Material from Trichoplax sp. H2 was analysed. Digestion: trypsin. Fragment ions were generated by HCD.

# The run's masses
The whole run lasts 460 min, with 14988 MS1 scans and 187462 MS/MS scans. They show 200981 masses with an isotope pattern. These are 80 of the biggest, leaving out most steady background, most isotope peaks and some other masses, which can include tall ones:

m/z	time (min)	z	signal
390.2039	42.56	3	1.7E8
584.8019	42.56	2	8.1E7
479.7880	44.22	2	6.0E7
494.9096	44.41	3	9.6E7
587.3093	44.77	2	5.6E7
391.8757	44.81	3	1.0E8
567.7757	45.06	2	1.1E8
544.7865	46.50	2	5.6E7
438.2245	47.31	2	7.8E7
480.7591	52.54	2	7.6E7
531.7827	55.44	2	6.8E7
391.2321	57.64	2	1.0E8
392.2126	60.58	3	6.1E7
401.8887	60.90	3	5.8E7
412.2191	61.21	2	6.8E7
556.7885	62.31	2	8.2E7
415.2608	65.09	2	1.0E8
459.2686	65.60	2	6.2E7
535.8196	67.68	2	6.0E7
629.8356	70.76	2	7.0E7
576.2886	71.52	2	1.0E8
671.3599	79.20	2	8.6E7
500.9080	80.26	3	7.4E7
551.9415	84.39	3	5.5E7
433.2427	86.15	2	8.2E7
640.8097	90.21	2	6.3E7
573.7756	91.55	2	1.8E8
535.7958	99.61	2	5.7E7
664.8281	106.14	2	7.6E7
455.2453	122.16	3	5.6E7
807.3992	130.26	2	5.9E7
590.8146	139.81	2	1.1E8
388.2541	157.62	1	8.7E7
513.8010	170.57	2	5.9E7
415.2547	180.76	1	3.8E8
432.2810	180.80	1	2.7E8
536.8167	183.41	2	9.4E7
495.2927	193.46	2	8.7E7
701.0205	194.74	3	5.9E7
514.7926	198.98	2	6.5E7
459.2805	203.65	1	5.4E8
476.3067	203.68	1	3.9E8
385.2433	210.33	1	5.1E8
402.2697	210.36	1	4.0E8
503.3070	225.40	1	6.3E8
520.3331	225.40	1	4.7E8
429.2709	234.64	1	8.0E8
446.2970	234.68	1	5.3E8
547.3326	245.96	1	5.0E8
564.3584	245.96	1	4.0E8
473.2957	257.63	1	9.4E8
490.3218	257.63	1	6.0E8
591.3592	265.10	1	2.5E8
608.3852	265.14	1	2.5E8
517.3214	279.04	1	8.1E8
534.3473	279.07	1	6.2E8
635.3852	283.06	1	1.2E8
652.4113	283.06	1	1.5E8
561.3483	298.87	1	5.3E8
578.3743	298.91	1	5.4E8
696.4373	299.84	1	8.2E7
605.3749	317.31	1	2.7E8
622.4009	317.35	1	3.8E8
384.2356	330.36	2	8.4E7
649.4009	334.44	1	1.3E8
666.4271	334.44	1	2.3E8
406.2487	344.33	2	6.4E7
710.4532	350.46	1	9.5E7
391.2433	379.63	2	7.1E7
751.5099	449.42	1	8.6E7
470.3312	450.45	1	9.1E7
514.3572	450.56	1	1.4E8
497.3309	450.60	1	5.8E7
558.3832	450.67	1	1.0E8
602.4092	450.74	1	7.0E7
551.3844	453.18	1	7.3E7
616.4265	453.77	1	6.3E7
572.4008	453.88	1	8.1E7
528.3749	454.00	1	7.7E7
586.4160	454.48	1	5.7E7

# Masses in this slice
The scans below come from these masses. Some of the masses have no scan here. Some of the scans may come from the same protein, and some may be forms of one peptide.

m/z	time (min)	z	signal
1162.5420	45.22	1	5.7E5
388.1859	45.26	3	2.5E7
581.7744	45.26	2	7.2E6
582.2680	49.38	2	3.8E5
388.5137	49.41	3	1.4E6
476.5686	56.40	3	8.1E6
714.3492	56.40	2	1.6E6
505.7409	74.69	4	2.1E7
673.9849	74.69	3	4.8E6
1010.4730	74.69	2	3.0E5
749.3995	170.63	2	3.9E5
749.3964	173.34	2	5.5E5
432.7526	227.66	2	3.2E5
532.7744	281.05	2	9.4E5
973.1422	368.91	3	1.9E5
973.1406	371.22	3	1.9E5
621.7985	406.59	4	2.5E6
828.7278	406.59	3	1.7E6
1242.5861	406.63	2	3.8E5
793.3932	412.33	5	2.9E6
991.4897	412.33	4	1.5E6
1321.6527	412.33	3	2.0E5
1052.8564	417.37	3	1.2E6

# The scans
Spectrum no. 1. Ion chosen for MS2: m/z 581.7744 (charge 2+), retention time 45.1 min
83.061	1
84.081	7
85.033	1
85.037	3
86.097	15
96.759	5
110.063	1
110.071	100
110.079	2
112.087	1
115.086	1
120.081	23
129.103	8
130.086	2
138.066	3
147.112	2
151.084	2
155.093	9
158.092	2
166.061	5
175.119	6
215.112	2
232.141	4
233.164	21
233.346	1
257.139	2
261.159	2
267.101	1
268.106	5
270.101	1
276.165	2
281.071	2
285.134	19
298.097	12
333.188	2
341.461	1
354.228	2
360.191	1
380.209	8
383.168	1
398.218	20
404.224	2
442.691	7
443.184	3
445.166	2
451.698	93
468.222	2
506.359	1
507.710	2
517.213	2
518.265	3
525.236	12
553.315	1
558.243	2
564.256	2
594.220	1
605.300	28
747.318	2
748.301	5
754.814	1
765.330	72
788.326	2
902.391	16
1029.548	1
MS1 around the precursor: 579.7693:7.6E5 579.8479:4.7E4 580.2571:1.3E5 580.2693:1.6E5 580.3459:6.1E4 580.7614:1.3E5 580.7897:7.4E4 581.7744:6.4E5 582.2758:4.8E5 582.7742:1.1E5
Peak labels: 175.119 is y1, 232.141 is y2, 333.188 is y3, 404.224 is y4, 518.265 is y5, 605.300 is y6, 765.330 is y7, 383.168 is y7++, 902.391 is y8, 451.698 is y8++, 525.236 is y9++, 261.159 is b2, 398.218 is b3, 558.243 is b4, 158.092 is y1-NH3, 215.112 is y2-NH3, 747.318 is y7-H2O, 748.301 is y7-NH3, 442.691 is y8-H2O++, 443.184 is y8-NH3++, 380.209 is b3-H2O, 233.164 is a2, 257.139 is internal-FH-CO, 270.101 is internal-HC(+57.02)-CO, 285.134 is internal-FH, 298.097 is internal-HC(+57.02), 445.166 is internal-FHC(+57.02), 86.097 is immonium L/I, 110.071 is immonium H, 112.087 is immonium R-NH3, 120.081 is immonium F
Top candidate: LFHC(+57.02)SNATGR (high, 99%)

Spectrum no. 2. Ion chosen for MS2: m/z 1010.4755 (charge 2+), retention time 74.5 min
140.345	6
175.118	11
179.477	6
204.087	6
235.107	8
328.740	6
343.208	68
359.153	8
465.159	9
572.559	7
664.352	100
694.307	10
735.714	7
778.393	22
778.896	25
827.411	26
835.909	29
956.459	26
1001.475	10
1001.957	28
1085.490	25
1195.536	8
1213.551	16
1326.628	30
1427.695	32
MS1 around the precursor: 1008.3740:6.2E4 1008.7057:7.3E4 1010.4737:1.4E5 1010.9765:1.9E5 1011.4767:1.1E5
Peak labels: 175.118 is y1, 343.208 is y3, 664.352 is y6, 827.411 is y7, 956.459 is y8, 1085.490 is y9, 1213.551 is y10, 1326.628 is y11, 1427.695 is y12, 778.393 is y13++, 835.909 is y14++, 235.107 is b2, 465.159 is b4, 694.307 is b6, 1195.536 is y10-H2O, 1001.475 is precursor-H2O++, 1001.957 is precursor-NH3++, 359.153 is internal-DDK, 778.896 is y13++ isotope
Top candidate: YADDKTLQEEYPSHPAR (high, 99%)

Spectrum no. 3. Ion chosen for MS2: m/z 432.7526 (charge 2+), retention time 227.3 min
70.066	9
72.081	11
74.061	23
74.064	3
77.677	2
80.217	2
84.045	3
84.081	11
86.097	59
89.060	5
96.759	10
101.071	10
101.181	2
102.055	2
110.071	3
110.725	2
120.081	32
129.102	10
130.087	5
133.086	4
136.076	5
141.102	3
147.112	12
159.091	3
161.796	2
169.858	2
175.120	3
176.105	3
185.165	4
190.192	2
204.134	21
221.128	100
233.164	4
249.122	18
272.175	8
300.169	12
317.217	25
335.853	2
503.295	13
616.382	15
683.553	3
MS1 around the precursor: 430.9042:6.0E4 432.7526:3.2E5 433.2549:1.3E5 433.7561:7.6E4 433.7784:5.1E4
Peak labels: 147.112 is y1, 204.134 is y2, 317.217 is y3, 503.295 is y4, 616.382 is y5, 249.122 is b2, 129.102 is y1-H2O, 130.087 is y1-NH3, 74.061 is a1, 221.128 is a2, 272.175 is internal-LW-CO, 300.169 is internal-LW, 84.081 is immonium K-NH3, 86.097 is immonium L/I, 120.081 is immonium F, 159.091 is immonium W
Top candidate: TFLWLGK (fairly high, 95%)

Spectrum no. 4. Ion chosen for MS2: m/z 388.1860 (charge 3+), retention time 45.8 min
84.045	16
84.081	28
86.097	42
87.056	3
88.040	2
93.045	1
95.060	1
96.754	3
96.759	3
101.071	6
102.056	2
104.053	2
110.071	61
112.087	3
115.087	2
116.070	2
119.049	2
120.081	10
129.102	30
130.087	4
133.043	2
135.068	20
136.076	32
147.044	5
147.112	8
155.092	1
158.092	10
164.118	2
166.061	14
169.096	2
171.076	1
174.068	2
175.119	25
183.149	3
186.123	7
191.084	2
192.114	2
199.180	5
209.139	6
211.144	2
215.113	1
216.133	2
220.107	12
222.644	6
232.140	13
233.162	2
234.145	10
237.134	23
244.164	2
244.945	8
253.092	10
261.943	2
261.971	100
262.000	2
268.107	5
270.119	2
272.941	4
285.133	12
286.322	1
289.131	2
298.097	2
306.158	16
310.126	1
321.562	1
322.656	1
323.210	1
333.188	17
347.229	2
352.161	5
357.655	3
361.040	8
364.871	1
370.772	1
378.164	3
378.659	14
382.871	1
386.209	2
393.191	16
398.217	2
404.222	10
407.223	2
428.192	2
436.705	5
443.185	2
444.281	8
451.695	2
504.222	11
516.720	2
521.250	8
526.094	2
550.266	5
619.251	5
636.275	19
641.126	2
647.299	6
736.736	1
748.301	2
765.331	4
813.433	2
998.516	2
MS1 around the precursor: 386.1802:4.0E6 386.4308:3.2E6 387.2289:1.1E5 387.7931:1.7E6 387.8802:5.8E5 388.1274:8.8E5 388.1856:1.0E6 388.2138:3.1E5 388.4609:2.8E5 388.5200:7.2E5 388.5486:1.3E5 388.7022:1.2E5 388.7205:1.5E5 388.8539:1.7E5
The same neutral mass as scan 1, in a different charge state. Recurring here: scan 1's b3, y1, y2, y3, y4, y7 and y8++.
Peak labels: 175.119 is y1, 232.140 is y2, 333.188 is y3, 404.222 is y4, 765.331 is y7, 451.695 is y8++, 398.217 is b3, 158.092 is y1-NH3, 215.113 is y2-NH3, 386.209 is y4-H2O, 748.301 is y7-NH3, 443.185 is y8-NH3++, 516.720 is y9-NH3++, 233.162 is a2, 86.097 is immonium L/I, 87.056 is immonium N, 110.071 is immonium H, 112.087 is immonium R-NH3, 120.081 is immonium F, 133.043 is immonium C(cam)
Top candidate: LFHC(+57.02)SNATGR (high, 99%)

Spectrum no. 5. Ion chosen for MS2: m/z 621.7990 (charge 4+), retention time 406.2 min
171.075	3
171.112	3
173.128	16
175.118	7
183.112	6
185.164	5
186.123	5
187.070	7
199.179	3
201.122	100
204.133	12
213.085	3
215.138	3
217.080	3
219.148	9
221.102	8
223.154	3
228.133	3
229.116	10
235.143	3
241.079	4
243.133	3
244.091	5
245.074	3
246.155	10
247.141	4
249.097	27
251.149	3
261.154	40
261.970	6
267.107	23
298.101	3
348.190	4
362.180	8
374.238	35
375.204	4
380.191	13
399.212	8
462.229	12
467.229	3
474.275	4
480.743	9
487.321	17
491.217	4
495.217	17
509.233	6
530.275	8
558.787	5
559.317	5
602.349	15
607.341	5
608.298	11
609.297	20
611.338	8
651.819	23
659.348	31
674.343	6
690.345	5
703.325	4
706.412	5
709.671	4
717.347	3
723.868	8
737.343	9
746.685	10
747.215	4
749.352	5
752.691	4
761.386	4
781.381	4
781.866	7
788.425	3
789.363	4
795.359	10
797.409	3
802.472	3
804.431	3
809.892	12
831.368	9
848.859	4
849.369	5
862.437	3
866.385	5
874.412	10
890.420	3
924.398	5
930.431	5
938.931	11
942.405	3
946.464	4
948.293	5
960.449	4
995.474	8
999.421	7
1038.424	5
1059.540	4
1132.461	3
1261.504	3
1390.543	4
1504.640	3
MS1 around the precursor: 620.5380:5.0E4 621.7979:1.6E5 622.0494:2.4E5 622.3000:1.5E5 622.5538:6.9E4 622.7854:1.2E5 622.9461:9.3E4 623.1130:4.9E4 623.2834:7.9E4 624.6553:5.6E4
Peak labels: 204.133 is y2, 261.154 is y3, 374.238 is y4, 487.321 is y5, 602.349 is y6, 788.425 is y7, 659.348 is y11++, 723.868 is y12++, 781.381 is y13++, 809.892 is y14++, 874.412 is y15++, 938.931 is y16++, 995.474 is y17++, 709.671 is y18+++, 752.691 is y19+++, 229.116 is b2, 495.217 is b4, 608.298 is b5, 737.343 is b6, 866.385 is b7, 1038.424 is b9, 999.421 is b16++, 186.123 is y2-H2O, 201.122 is a2, 171.112 is internal-LG, 187.070 is internal-EG, 215.138 is internal-IE-CO, 217.080 is internal-DE-CO, 223.154 is internal-HI-CO, 228.133 is internal-LGG, 243.133 is internal-IE, 245.074 is internal-DE, 249.097 is internal-EH-H2O, 251.149 is internal-HI, 267.107 is internal-EH, 362.180 is internal-IEH-H2O, 380.191 is internal-IEH, 509.233 is internal-EHIE, 831.368 is internal-PREFWD
Top candidate: DIEHIEEGDEPREFWDILGGK (high, 99%)

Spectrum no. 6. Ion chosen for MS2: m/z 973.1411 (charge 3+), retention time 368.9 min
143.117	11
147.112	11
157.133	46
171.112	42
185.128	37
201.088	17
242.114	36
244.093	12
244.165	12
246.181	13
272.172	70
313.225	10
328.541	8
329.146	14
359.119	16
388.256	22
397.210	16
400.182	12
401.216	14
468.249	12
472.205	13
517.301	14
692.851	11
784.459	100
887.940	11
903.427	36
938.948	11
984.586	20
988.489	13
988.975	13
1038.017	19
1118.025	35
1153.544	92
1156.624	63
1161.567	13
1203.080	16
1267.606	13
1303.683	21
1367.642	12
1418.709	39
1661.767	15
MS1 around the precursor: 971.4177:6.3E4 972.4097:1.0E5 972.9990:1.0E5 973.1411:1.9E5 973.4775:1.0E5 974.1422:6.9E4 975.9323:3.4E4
Peak labels: 272.172 is y2, 401.216 is y3, 903.427 is y15++, 938.948 is y16++, 988.489 is y17++, 1038.017 is y18++, 1118.025 is y19++, 1153.544 is y20++, 1203.080 is y21++, 185.128 is b2, 157.133 is a2, 329.146 is internal-AEQ
Top candidate: AIAEQVAC(+57.02)VVAPNRDIEHIEEGDEPR (fairly high, 90%)

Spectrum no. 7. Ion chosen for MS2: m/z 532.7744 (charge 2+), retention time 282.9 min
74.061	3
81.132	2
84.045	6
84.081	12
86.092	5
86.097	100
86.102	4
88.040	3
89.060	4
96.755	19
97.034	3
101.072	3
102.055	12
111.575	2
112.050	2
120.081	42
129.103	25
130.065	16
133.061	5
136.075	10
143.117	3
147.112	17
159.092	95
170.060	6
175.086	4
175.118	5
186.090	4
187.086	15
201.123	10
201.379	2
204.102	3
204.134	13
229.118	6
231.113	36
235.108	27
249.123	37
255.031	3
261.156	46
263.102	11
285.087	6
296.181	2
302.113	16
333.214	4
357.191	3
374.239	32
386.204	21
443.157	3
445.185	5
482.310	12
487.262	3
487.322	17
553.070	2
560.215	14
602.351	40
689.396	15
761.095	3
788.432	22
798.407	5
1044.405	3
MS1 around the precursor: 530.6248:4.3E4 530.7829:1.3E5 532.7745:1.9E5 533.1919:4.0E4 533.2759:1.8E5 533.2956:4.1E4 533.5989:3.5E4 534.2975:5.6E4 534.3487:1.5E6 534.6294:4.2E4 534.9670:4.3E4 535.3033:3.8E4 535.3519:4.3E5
Against scan 5, this peptide measures about 1419.63 Da lighter. Recurring here: scan 5's y2, y3, y4, y5, y6 and y7.
Peak labels: 147.112 is y1, 204.134 is y2, 261.156 is y3, 374.239 is y4, 487.322 is y5, 602.351 is y6, 788.432 is y7, 129.103 is y1-H2O, 386.204 is y7-NH3++, 445.185 is b3-H2O, 560.215 is b4-H2O, 102.055 is a1, 249.123 is a2, 201.123 is internal-DI-CO, 229.118 is internal-DI, 302.113 is internal-WD, 84.045 is immonium E-H2O, 84.081 is immonium K-NH3, 86.097 is immonium L/I, 88.040 is immonium D, 120.081 is immonium F, 159.092 is immonium W
Top candidate: EFWDILGGK (high, 99%)

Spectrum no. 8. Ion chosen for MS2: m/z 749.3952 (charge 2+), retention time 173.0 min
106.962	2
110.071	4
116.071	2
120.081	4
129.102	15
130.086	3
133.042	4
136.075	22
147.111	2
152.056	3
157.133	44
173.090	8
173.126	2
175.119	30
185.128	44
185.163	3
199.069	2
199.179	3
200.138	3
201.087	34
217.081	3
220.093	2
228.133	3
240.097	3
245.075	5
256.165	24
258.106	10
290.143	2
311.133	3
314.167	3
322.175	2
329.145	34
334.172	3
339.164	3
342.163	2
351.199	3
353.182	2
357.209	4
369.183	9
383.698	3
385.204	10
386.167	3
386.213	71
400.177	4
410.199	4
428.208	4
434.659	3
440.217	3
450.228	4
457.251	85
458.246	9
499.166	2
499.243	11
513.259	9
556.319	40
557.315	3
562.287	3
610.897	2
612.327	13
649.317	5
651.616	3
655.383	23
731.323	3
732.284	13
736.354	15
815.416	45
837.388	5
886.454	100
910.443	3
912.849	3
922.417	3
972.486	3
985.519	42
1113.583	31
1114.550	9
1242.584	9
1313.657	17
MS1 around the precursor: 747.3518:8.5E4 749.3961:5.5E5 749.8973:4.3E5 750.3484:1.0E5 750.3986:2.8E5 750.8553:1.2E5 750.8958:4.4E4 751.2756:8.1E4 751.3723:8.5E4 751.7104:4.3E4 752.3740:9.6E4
Peak labels: 175.119 is y1, 386.213 is y3, 457.251 is y4, 556.319 is y5, 655.383 is y6, 815.416 is y7, 886.454 is y8, 985.519 is y9, 1113.583 is y10, 1313.657 is y12, 185.128 is b2, 256.165 is b3, 385.204 is b4, 513.259 is b5, 612.327 is b6, 369.183 is y3-NH3, 440.217 is y4-NH3, 157.133 is a2, 173.090 is internal-AE-CO, 200.138 is internal-QV-CO, 201.087 is internal-AE, 228.133 is internal-QV, 240.097 is internal-EQ-H2O, 258.106 is internal-EQ, 311.133 is internal-AEQ-H2O, 329.145 is internal-AEQ, 133.042 is immonium C(cam)
Top candidate: AIAEQVAC(+57.02)VVAPNR (high, 99%)

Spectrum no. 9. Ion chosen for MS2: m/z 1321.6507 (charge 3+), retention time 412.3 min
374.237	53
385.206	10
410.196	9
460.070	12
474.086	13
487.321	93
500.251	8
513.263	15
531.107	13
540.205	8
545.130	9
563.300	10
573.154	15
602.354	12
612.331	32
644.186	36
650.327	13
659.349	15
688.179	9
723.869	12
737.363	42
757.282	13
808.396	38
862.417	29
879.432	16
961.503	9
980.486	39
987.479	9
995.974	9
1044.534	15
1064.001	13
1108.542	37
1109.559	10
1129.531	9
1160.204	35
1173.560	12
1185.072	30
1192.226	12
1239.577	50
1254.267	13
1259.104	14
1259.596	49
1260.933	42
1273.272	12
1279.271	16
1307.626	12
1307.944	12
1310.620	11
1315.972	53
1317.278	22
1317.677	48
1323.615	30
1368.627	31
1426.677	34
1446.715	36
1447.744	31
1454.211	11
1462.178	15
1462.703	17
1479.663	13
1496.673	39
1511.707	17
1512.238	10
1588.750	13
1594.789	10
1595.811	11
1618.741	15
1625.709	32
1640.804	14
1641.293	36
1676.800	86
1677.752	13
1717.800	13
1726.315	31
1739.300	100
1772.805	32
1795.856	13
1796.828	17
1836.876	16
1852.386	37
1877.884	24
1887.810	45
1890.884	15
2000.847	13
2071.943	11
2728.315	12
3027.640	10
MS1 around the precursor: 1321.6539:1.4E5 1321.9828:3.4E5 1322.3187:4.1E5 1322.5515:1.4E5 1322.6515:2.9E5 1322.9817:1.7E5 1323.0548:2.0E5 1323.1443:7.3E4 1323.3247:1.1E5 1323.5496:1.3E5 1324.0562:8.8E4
Relative to scan 6, the neutral mass is about 1045.53 Da heavier. Shifted by that mass, divided by the ion's charge: scan 6's y2 to 1317.677 (y11 here), y3 to 1446.715 (y12 here), y19++ to 1640.804 (y28++ here).
Peak labels: 374.237 is y4, 487.321 is y5, 602.354 is y6, 1317.677 is y11, 659.349 is y11++, 1446.715 is y12, 723.869 is y12++, 1064.001 is y18++, 1185.072 is y20++, 1640.804 is y28++, 385.206 is b4, 513.263 is b5, 612.331 is b6, 1594.789 is b15, 987.479 is b18++, 1108.542 is b20++, 1259.104 is b23++, 1323.615 is b24++, 1368.627 is y23-H2O++, 1315.972 is precursor-NH3+++, 1641.293 is y28++ isotope
Top candidate: AIAEQVAC(+57.02)VVAPNRDIEHIEEGDEPREFWDILGGK (fairly high, 90%)

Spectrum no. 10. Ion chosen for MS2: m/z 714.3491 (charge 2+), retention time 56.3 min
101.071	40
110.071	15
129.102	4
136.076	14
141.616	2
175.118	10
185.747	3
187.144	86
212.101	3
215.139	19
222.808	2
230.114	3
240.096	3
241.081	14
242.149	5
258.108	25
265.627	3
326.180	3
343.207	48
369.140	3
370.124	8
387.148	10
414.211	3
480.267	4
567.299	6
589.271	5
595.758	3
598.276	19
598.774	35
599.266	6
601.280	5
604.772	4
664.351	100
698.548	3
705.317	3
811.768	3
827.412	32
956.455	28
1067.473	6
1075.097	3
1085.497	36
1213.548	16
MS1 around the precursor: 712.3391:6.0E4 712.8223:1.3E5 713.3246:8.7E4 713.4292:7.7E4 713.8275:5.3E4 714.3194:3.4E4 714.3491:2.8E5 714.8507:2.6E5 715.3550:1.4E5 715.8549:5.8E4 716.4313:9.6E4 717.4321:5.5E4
Against scan 2, the neutral mass is about 592.25 Da lighter. The peaks in common include scan 2's y1, y3, y6, y7, y8 and y10.
Peak labels: 175.118 is y1, 343.207 is y3, 480.267 is y4, 567.299 is y5, 664.351 is y6, 827.412 is y7, 414.211 is y7++, 956.455 is y8, 1213.548 is y10, 215.139 is b2, 601.280 is b5, 1085.497 is b9, 326.180 is y3-NH3, 598.276 is y10-H2O++, 598.774 is y10-NH3++, 1067.473 is b9-H2O, 187.144 is a2, 230.114 is internal-QE-CO, 240.096 is internal-QE-H2O, 242.149 is internal-LQ, 258.108 is internal-QE, 369.140 is internal-QEE-H2O, 387.148 is internal-QEE, 101.071 is immonium Q, 110.071 is immonium H, 136.076 is immonium Y
Top candidate: TLQEEYPSHPAR (high, 99%)

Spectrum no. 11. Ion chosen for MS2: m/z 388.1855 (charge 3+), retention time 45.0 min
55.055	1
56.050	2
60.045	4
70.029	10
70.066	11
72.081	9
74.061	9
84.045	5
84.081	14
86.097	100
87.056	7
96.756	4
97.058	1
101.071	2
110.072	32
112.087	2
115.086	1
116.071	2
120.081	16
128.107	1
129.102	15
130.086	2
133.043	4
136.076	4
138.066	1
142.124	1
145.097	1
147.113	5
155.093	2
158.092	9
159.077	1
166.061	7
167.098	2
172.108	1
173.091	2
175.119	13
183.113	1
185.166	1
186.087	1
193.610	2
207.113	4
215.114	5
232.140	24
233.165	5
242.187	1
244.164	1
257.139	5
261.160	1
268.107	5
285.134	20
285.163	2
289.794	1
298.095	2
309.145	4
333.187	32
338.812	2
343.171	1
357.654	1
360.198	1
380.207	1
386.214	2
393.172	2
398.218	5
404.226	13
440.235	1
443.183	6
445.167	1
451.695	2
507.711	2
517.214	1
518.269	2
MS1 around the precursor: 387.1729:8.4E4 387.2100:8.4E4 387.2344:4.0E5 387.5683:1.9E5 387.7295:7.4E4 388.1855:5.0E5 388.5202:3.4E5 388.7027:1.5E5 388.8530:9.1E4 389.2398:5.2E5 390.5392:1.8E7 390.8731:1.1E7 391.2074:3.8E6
Same neutral mass as scan 1, at another charge and at about the same time. Shared peaks include scan 1's b2, b3, y1, y2, y3, y4, y5 and y8++.
Peak labels: 175.119 is y1, 232.140 is y2, 333.187 is y3, 167.098 is y3++, 404.226 is y4, 518.269 is y5, 451.695 is y8++, 261.160 is b2, 398.218 is b3, 158.092 is y1-NH3, 215.114 is y2-NH3, 386.214 is y4-H2O, 193.610 is y4-H2O++, 443.183 is y8-NH3++, 380.207 is b3-H2O, 233.165 is a2, 145.097 is internal-AT-CO, 159.077 is internal-TG, 173.091 is internal-AT, 186.087 is internal-NA, 257.139 is internal-FH-CO, 285.134 is internal-FH, 298.095 is internal-HC(+57.02), 445.167 is internal-FHC(+57.02), 60.045 is immonium S, 74.061 is immonium T, 86.097 is immonium L/I, 87.056 is immonium N, 110.072 is immonium H, 112.087 is immonium R-NH3, 120.081 is immonium F, 133.043 is immonium C(cam)
Top candidate: LFHC(+57.02)SNATGR (high, 99%)

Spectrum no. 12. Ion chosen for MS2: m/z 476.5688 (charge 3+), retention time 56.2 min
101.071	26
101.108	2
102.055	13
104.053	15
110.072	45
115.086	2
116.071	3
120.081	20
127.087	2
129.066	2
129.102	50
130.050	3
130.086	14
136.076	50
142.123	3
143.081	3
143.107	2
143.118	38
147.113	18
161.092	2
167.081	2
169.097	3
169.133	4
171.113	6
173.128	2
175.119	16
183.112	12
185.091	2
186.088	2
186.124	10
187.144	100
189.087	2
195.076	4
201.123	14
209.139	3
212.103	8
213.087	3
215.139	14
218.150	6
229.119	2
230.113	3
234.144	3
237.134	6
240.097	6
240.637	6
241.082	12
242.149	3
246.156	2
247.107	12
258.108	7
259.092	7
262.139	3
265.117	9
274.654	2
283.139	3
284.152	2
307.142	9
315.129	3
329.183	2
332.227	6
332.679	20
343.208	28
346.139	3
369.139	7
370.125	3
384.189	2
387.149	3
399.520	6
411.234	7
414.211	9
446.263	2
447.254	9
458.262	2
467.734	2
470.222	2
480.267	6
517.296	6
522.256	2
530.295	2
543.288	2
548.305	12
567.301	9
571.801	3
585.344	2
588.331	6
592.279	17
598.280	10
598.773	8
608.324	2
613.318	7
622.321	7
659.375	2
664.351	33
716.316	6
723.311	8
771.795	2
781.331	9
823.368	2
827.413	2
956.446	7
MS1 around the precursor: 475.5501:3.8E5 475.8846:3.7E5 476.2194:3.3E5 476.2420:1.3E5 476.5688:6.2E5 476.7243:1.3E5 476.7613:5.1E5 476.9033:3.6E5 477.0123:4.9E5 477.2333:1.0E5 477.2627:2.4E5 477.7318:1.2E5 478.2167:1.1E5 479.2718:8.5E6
Same neutral mass as scan 10, in a different charge state and at about the same time. The peaks in common include scan 10's b2, y1, y3, y4, y5, y6, y7 and y7++.
Peak labels: 175.119 is y1, 246.156 is y2, 343.208 is y3, 480.267 is y4, 240.637 is y4++, 567.301 is y5, 284.152 is y5++, 664.351 is y6, 332.679 is y6++, 827.413 is y7, 414.211 is y7++, 215.139 is b2, 470.222 is y8-NH3++, 598.280 is y10-H2O++, 598.773 is y10-NH3++, 187.144 is a2, 167.081 is internal-PS-H2O, 169.097 is internal-PA, 185.091 is internal-PS, 230.113 is internal-QE-CO, 240.097 is internal-QE-H2O, 241.082 is internal-EE-H2O, 242.149 is internal-LQ, 258.108 is internal-QE, 259.092 is internal-EE, 369.139 is internal-QEE-H2O, 387.149 is internal-QEE, 101.071 is immonium Q, 102.055 is immonium E, 110.072 is immonium H, 136.076 is immonium Y
Top candidate: TLQEEYPSHPAR (high, 99%)

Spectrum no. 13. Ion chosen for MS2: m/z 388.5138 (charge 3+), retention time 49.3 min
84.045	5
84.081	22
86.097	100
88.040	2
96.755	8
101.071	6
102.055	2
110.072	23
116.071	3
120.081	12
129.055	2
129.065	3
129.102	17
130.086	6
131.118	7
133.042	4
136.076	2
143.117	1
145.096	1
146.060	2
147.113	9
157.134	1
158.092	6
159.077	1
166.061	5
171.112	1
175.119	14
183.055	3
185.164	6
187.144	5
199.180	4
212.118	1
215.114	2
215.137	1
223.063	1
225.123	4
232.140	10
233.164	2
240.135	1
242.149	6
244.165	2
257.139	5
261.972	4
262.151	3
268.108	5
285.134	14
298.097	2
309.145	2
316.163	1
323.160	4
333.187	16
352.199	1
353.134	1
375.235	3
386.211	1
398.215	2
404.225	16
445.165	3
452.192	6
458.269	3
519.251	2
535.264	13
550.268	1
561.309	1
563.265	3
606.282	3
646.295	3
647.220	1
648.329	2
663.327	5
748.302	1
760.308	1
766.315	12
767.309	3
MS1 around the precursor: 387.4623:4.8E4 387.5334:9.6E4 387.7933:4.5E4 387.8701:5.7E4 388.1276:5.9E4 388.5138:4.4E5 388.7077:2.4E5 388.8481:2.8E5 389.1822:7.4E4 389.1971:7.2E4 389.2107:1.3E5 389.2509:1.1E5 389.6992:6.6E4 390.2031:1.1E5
Compared with scan 4, this peptide measures about 0.98 Da heavier. Recurring here: scan 4's b3, y1, y2, y3 and y4. Moved by the same mass, divided by the ion's charge: that scan's y7 to 766.315, y8++ to 452.192.
Peak labels: 175.119 is y1, 232.140 is y2, 333.187 is y3, 404.225 is y4, 519.251 is y5, 606.282 is y6, 766.315 is y7, 452.192 is y8++, 398.215 is b3, 760.308 is b6, 158.092 is y1-NH3, 215.114 is y2-NH3, 316.163 is y3-NH3, 386.211 is y4-H2O, 748.302 is y7-H2O, 233.164 is a2, 159.077 is internal-TG, 257.139 is internal-FH-CO, 285.134 is internal-FH, 298.097 is internal-HC(+57.02), 445.165 is internal-FHC(+57.02), 86.097 is immonium L/I, 110.072 is immonium H, 120.081 is immonium F, 133.042 is immonium C(cam)
Top candidate: LFHC(+57.02)SN(+0.98)ATGR (high, 99%)

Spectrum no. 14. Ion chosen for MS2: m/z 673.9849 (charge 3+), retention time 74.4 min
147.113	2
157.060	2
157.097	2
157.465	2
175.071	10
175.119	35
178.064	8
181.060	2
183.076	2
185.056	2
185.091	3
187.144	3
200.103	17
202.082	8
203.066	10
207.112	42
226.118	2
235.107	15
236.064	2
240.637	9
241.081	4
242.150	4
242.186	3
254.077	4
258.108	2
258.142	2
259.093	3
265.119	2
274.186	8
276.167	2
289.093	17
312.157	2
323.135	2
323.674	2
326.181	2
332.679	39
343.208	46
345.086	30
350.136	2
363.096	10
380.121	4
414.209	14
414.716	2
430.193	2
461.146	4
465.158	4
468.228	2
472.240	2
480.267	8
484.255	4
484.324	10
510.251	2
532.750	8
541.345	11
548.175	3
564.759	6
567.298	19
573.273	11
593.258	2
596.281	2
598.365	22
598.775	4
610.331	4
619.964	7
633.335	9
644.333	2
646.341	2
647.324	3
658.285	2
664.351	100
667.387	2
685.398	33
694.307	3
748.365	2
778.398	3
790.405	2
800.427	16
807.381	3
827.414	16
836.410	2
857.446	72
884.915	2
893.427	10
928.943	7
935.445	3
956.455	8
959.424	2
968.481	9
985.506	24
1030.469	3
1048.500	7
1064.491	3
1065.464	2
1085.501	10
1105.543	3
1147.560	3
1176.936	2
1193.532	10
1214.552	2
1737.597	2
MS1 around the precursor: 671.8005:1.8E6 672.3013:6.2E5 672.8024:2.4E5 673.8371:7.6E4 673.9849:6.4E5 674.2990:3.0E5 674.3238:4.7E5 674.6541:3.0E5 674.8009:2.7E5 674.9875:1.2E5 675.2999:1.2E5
Same neutral mass as scan 2, in a different charge state and at about the same time. Recurring here: that scan's b6, y1, y3, y6, y7, y8, y9 and y13++.
Peak labels: 175.119 is y1, 343.208 is y3, 480.267 is y4, 240.637 is y4++, 567.298 is y5, 664.351 is y6, 332.679 is y6++, 827.414 is y7, 414.209 is y7++, 956.455 is y8, 1085.501 is y9, 778.398 is y13++, 893.427 is y15++, 928.943 is y16++, 235.107 is b2, 350.136 is b3, 465.158 is b4, 593.258 is b5, 694.307 is b6, 807.381 is b7, 935.445 is b8, 468.228 is b8++, 1064.491 is b9, 532.750 is b9++, 1193.532 is b10, 326.181 is y3-NH3, 646.341 is y6-H2O, 647.324 is y6-NH3, 323.674 is y6-H2O++, 598.775 is y10-NH3++, 884.915 is y15-NH3++, 207.112 is a2, 157.097 is internal-PS-CO, 185.091 is internal-PS, 241.081 is internal-EE-H2O, 242.150 is internal-LQ, 258.108 is internal-QE, 259.093 is internal-EE, 430.193 is internal-ADDK, 472.240 is internal-TLQE
Top candidate: YADDKTLQEEYPSHPAR (high, 99%)
Likely co-fragmented peptide: DSC(+57.02)QGDSGGPLVR [z=2] - 203.066 is b2, 274.186 is y2, 363.096 is b3, 484.324 is y4, 541.345 is y5, 548.175 is b5, 598.365 is y6, 685.398 is y7, 800.427 is y8, 857.446 is y9, 985.506 is y10

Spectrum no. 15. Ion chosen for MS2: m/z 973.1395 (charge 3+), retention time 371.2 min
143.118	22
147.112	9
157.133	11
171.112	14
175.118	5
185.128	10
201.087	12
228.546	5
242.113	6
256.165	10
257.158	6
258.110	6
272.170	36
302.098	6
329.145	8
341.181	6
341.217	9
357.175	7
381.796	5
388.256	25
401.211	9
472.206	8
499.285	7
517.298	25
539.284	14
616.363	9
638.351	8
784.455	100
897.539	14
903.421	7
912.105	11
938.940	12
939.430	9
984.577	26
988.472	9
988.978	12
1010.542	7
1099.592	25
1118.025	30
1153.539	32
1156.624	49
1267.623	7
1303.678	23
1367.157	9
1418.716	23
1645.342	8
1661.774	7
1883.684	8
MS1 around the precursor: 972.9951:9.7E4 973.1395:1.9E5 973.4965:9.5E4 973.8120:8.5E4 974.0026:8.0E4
Same precursor as scan 6, but 2 min later. The peaks in common include that scan's b2, y2, y3, y15++, y16++, y17++, y19++ and y20++.
Peak labels: 175.118 is y1, 272.170 is y2, 401.211 is y3, 903.421 is y15++, 938.940 is y16++, 988.472 is y17++, 1118.025 is y19++, 1153.539 is y20++, 1367.157 is y24++, 185.128 is b2, 256.165 is b3, 157.133 is a2, 302.098 is internal-EGD, 329.145 is internal-AEQ, 357.175 is internal-EQV, 988.978 is y17++ isotope
Top candidate: AIAEQVAC(+57.02)VVAPNRDIEHIEEGDEPR (fairly high, 90%)
Likely co-fragmented peptide: GILGGEDFGDSLPAVEAAVK [z=2] - 147.112 is y1, 171.112 is b2, 341.217 is b4, 388.256 is y4, 517.298 is y5, 616.363 is y6, 784.455 is y8, 897.539 is y9, 1099.592 is y11, 1156.624 is y12, 1303.678 is y13, 1418.716 is y14

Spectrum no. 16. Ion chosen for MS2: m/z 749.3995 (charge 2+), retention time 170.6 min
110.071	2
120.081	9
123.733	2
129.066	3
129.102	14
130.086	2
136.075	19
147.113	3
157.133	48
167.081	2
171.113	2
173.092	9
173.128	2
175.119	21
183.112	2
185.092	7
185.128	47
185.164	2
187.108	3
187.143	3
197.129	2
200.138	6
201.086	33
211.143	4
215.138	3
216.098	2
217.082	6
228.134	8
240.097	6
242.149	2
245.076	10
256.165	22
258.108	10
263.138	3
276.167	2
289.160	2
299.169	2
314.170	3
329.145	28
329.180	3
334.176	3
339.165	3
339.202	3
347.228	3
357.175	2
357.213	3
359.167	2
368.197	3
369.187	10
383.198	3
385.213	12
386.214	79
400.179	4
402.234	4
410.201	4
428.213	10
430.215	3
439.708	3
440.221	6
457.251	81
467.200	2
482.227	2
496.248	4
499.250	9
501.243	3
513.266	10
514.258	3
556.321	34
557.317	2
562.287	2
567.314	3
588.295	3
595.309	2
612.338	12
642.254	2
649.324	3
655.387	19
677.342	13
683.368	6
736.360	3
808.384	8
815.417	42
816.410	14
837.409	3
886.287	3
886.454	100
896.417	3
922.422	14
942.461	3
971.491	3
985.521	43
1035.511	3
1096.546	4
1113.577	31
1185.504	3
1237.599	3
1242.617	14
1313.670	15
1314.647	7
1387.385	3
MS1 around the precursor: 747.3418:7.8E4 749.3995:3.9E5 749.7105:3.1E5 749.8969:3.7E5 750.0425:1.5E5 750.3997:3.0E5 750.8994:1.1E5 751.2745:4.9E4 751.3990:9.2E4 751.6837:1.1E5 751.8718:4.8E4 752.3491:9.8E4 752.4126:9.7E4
Same precursor as scan 8, but 2 min earlier. The peaks in common include scan 8's y4, y5, y6, y7, y8, y9, y10 and y12.
Peak labels: 175.119 is y1, 289.160 is y2, 386.214 is y3, 457.251 is y4, 556.321 is y5, 655.387 is y6, 815.417 is y7, 886.454 is y8, 985.521 is y9, 1113.577 is y10, 1242.617 is y11, 1313.670 is y12, 185.128 is b2, 256.165 is b3, 513.266 is b5, 612.338 is b6, 683.368 is b7, 942.461 is b9, 369.187 is y3-NH3, 440.221 is y4-NH3, 1096.546 is y10-NH3, 595.309 is b6-NH3, 157.133 is a2, 171.113 is internal-VA, 173.092 is internal-AE-CO, 200.138 is internal-QV-CO, 201.086 is internal-AE, 228.134 is internal-QV, 240.097 is internal-EQ-H2O, 258.108 is internal-EQ, 299.169 is internal-QVA, 314.170 is internal-IAE, 329.145 is internal-AEQ, 339.165 is internal-EQV-H2O, 357.175 is internal-EQV, 428.213 is internal-AEQV
Top candidate: AIAEQVAC(+57.02)VVAPNR (high, 99%)

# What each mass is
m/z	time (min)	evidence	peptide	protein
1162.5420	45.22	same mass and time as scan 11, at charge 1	LFHC(+57.02)SNATGR	HP domain-containing protein (B3RRZ6)
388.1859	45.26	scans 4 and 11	LFHC(+57.02)SNATGR	HP domain-containing protein (B3RRZ6)
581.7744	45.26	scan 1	LFHC(+57.02)SNATGR	HP domain-containing protein (B3RRZ6)
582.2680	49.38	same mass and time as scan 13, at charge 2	LFHC(+57.02)SN(+0.98)ATGR	HP domain-containing protein (B3RRZ6)
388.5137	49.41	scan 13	LFHC(+57.02)SN(+0.98)ATGR	HP domain-containing protein (B3RRZ6)
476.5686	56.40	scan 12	TLQEEYPSHPAR	HP domain-containing protein (B3RRZ6)
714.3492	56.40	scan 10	TLQEEYPSHPAR	HP domain-containing protein (B3RRZ6)
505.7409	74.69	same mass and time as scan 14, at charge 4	YADDKTLQEEYPSHPAR	HP domain-containing protein (B3RRZ6)
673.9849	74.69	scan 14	YADDKTLQEEYPSHPAR	HP domain-containing protein (B3RRZ6)
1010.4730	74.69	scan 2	YADDKTLQEEYPSHPAR	HP domain-containing protein (B3RRZ6)
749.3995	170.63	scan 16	AIAEQVAC(+57.02)VVAPNR	HP domain-containing protein (B3RRZ6)
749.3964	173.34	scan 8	AIAEQVAC(+57.02)VVAPNR	HP domain-containing protein (B3RRZ6)
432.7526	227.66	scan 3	TFLWLGK	HP domain-containing protein (B3RRZ6)
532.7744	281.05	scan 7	EFWDILGGK	HP domain-containing protein (B3RRZ6)
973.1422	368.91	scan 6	AIAEQVAC(+57.02)VVAPNRDIEHIEEGDEPR	HP domain-containing protein (B3RRZ6)
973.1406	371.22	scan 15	AIAEQVAC(+57.02)VVAPNRDIEHIEEGDEPR	HP domain-containing protein (B3RRZ6)
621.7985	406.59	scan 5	DIEHIEEGDEPREFWDILGGK	HP domain-containing protein (B3RRZ6)
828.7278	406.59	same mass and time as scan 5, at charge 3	DIEHIEEGDEPREFWDILGGK	HP domain-containing protein (B3RRZ6)
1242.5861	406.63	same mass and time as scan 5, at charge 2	DIEHIEEGDEPREFWDILGGK	HP domain-containing protein (B3RRZ6)
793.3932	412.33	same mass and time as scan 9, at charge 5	AIAEQVAC(+57.02)VVAPNRDIEHIEEGDEPREFWDILGGK	HP domain-containing protein (B3RRZ6)
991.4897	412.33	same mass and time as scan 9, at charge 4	AIAEQVAC(+57.02)VVAPNRDIEHIEEGDEPREFWDILGGK	HP domain-containing protein (B3RRZ6)
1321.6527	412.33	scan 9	AIAEQVAC(+57.02)VVAPNRDIEHIEEGDEPREFWDILGGK	HP domain-containing protein (B3RRZ6)
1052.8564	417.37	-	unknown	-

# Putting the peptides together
- Scans 1, 2, 3, 4, 5, 6, 7, 8, 9, 10, 11, 12, 13, 14, 15 and 16: 9 peptides of HP domain-containing protein (TRIADDRAFT_54421, B3RRZ6, Trichoplax adhaerens). These scans cover residues 576-582, 590-624 and 627-653 of its 834 residues.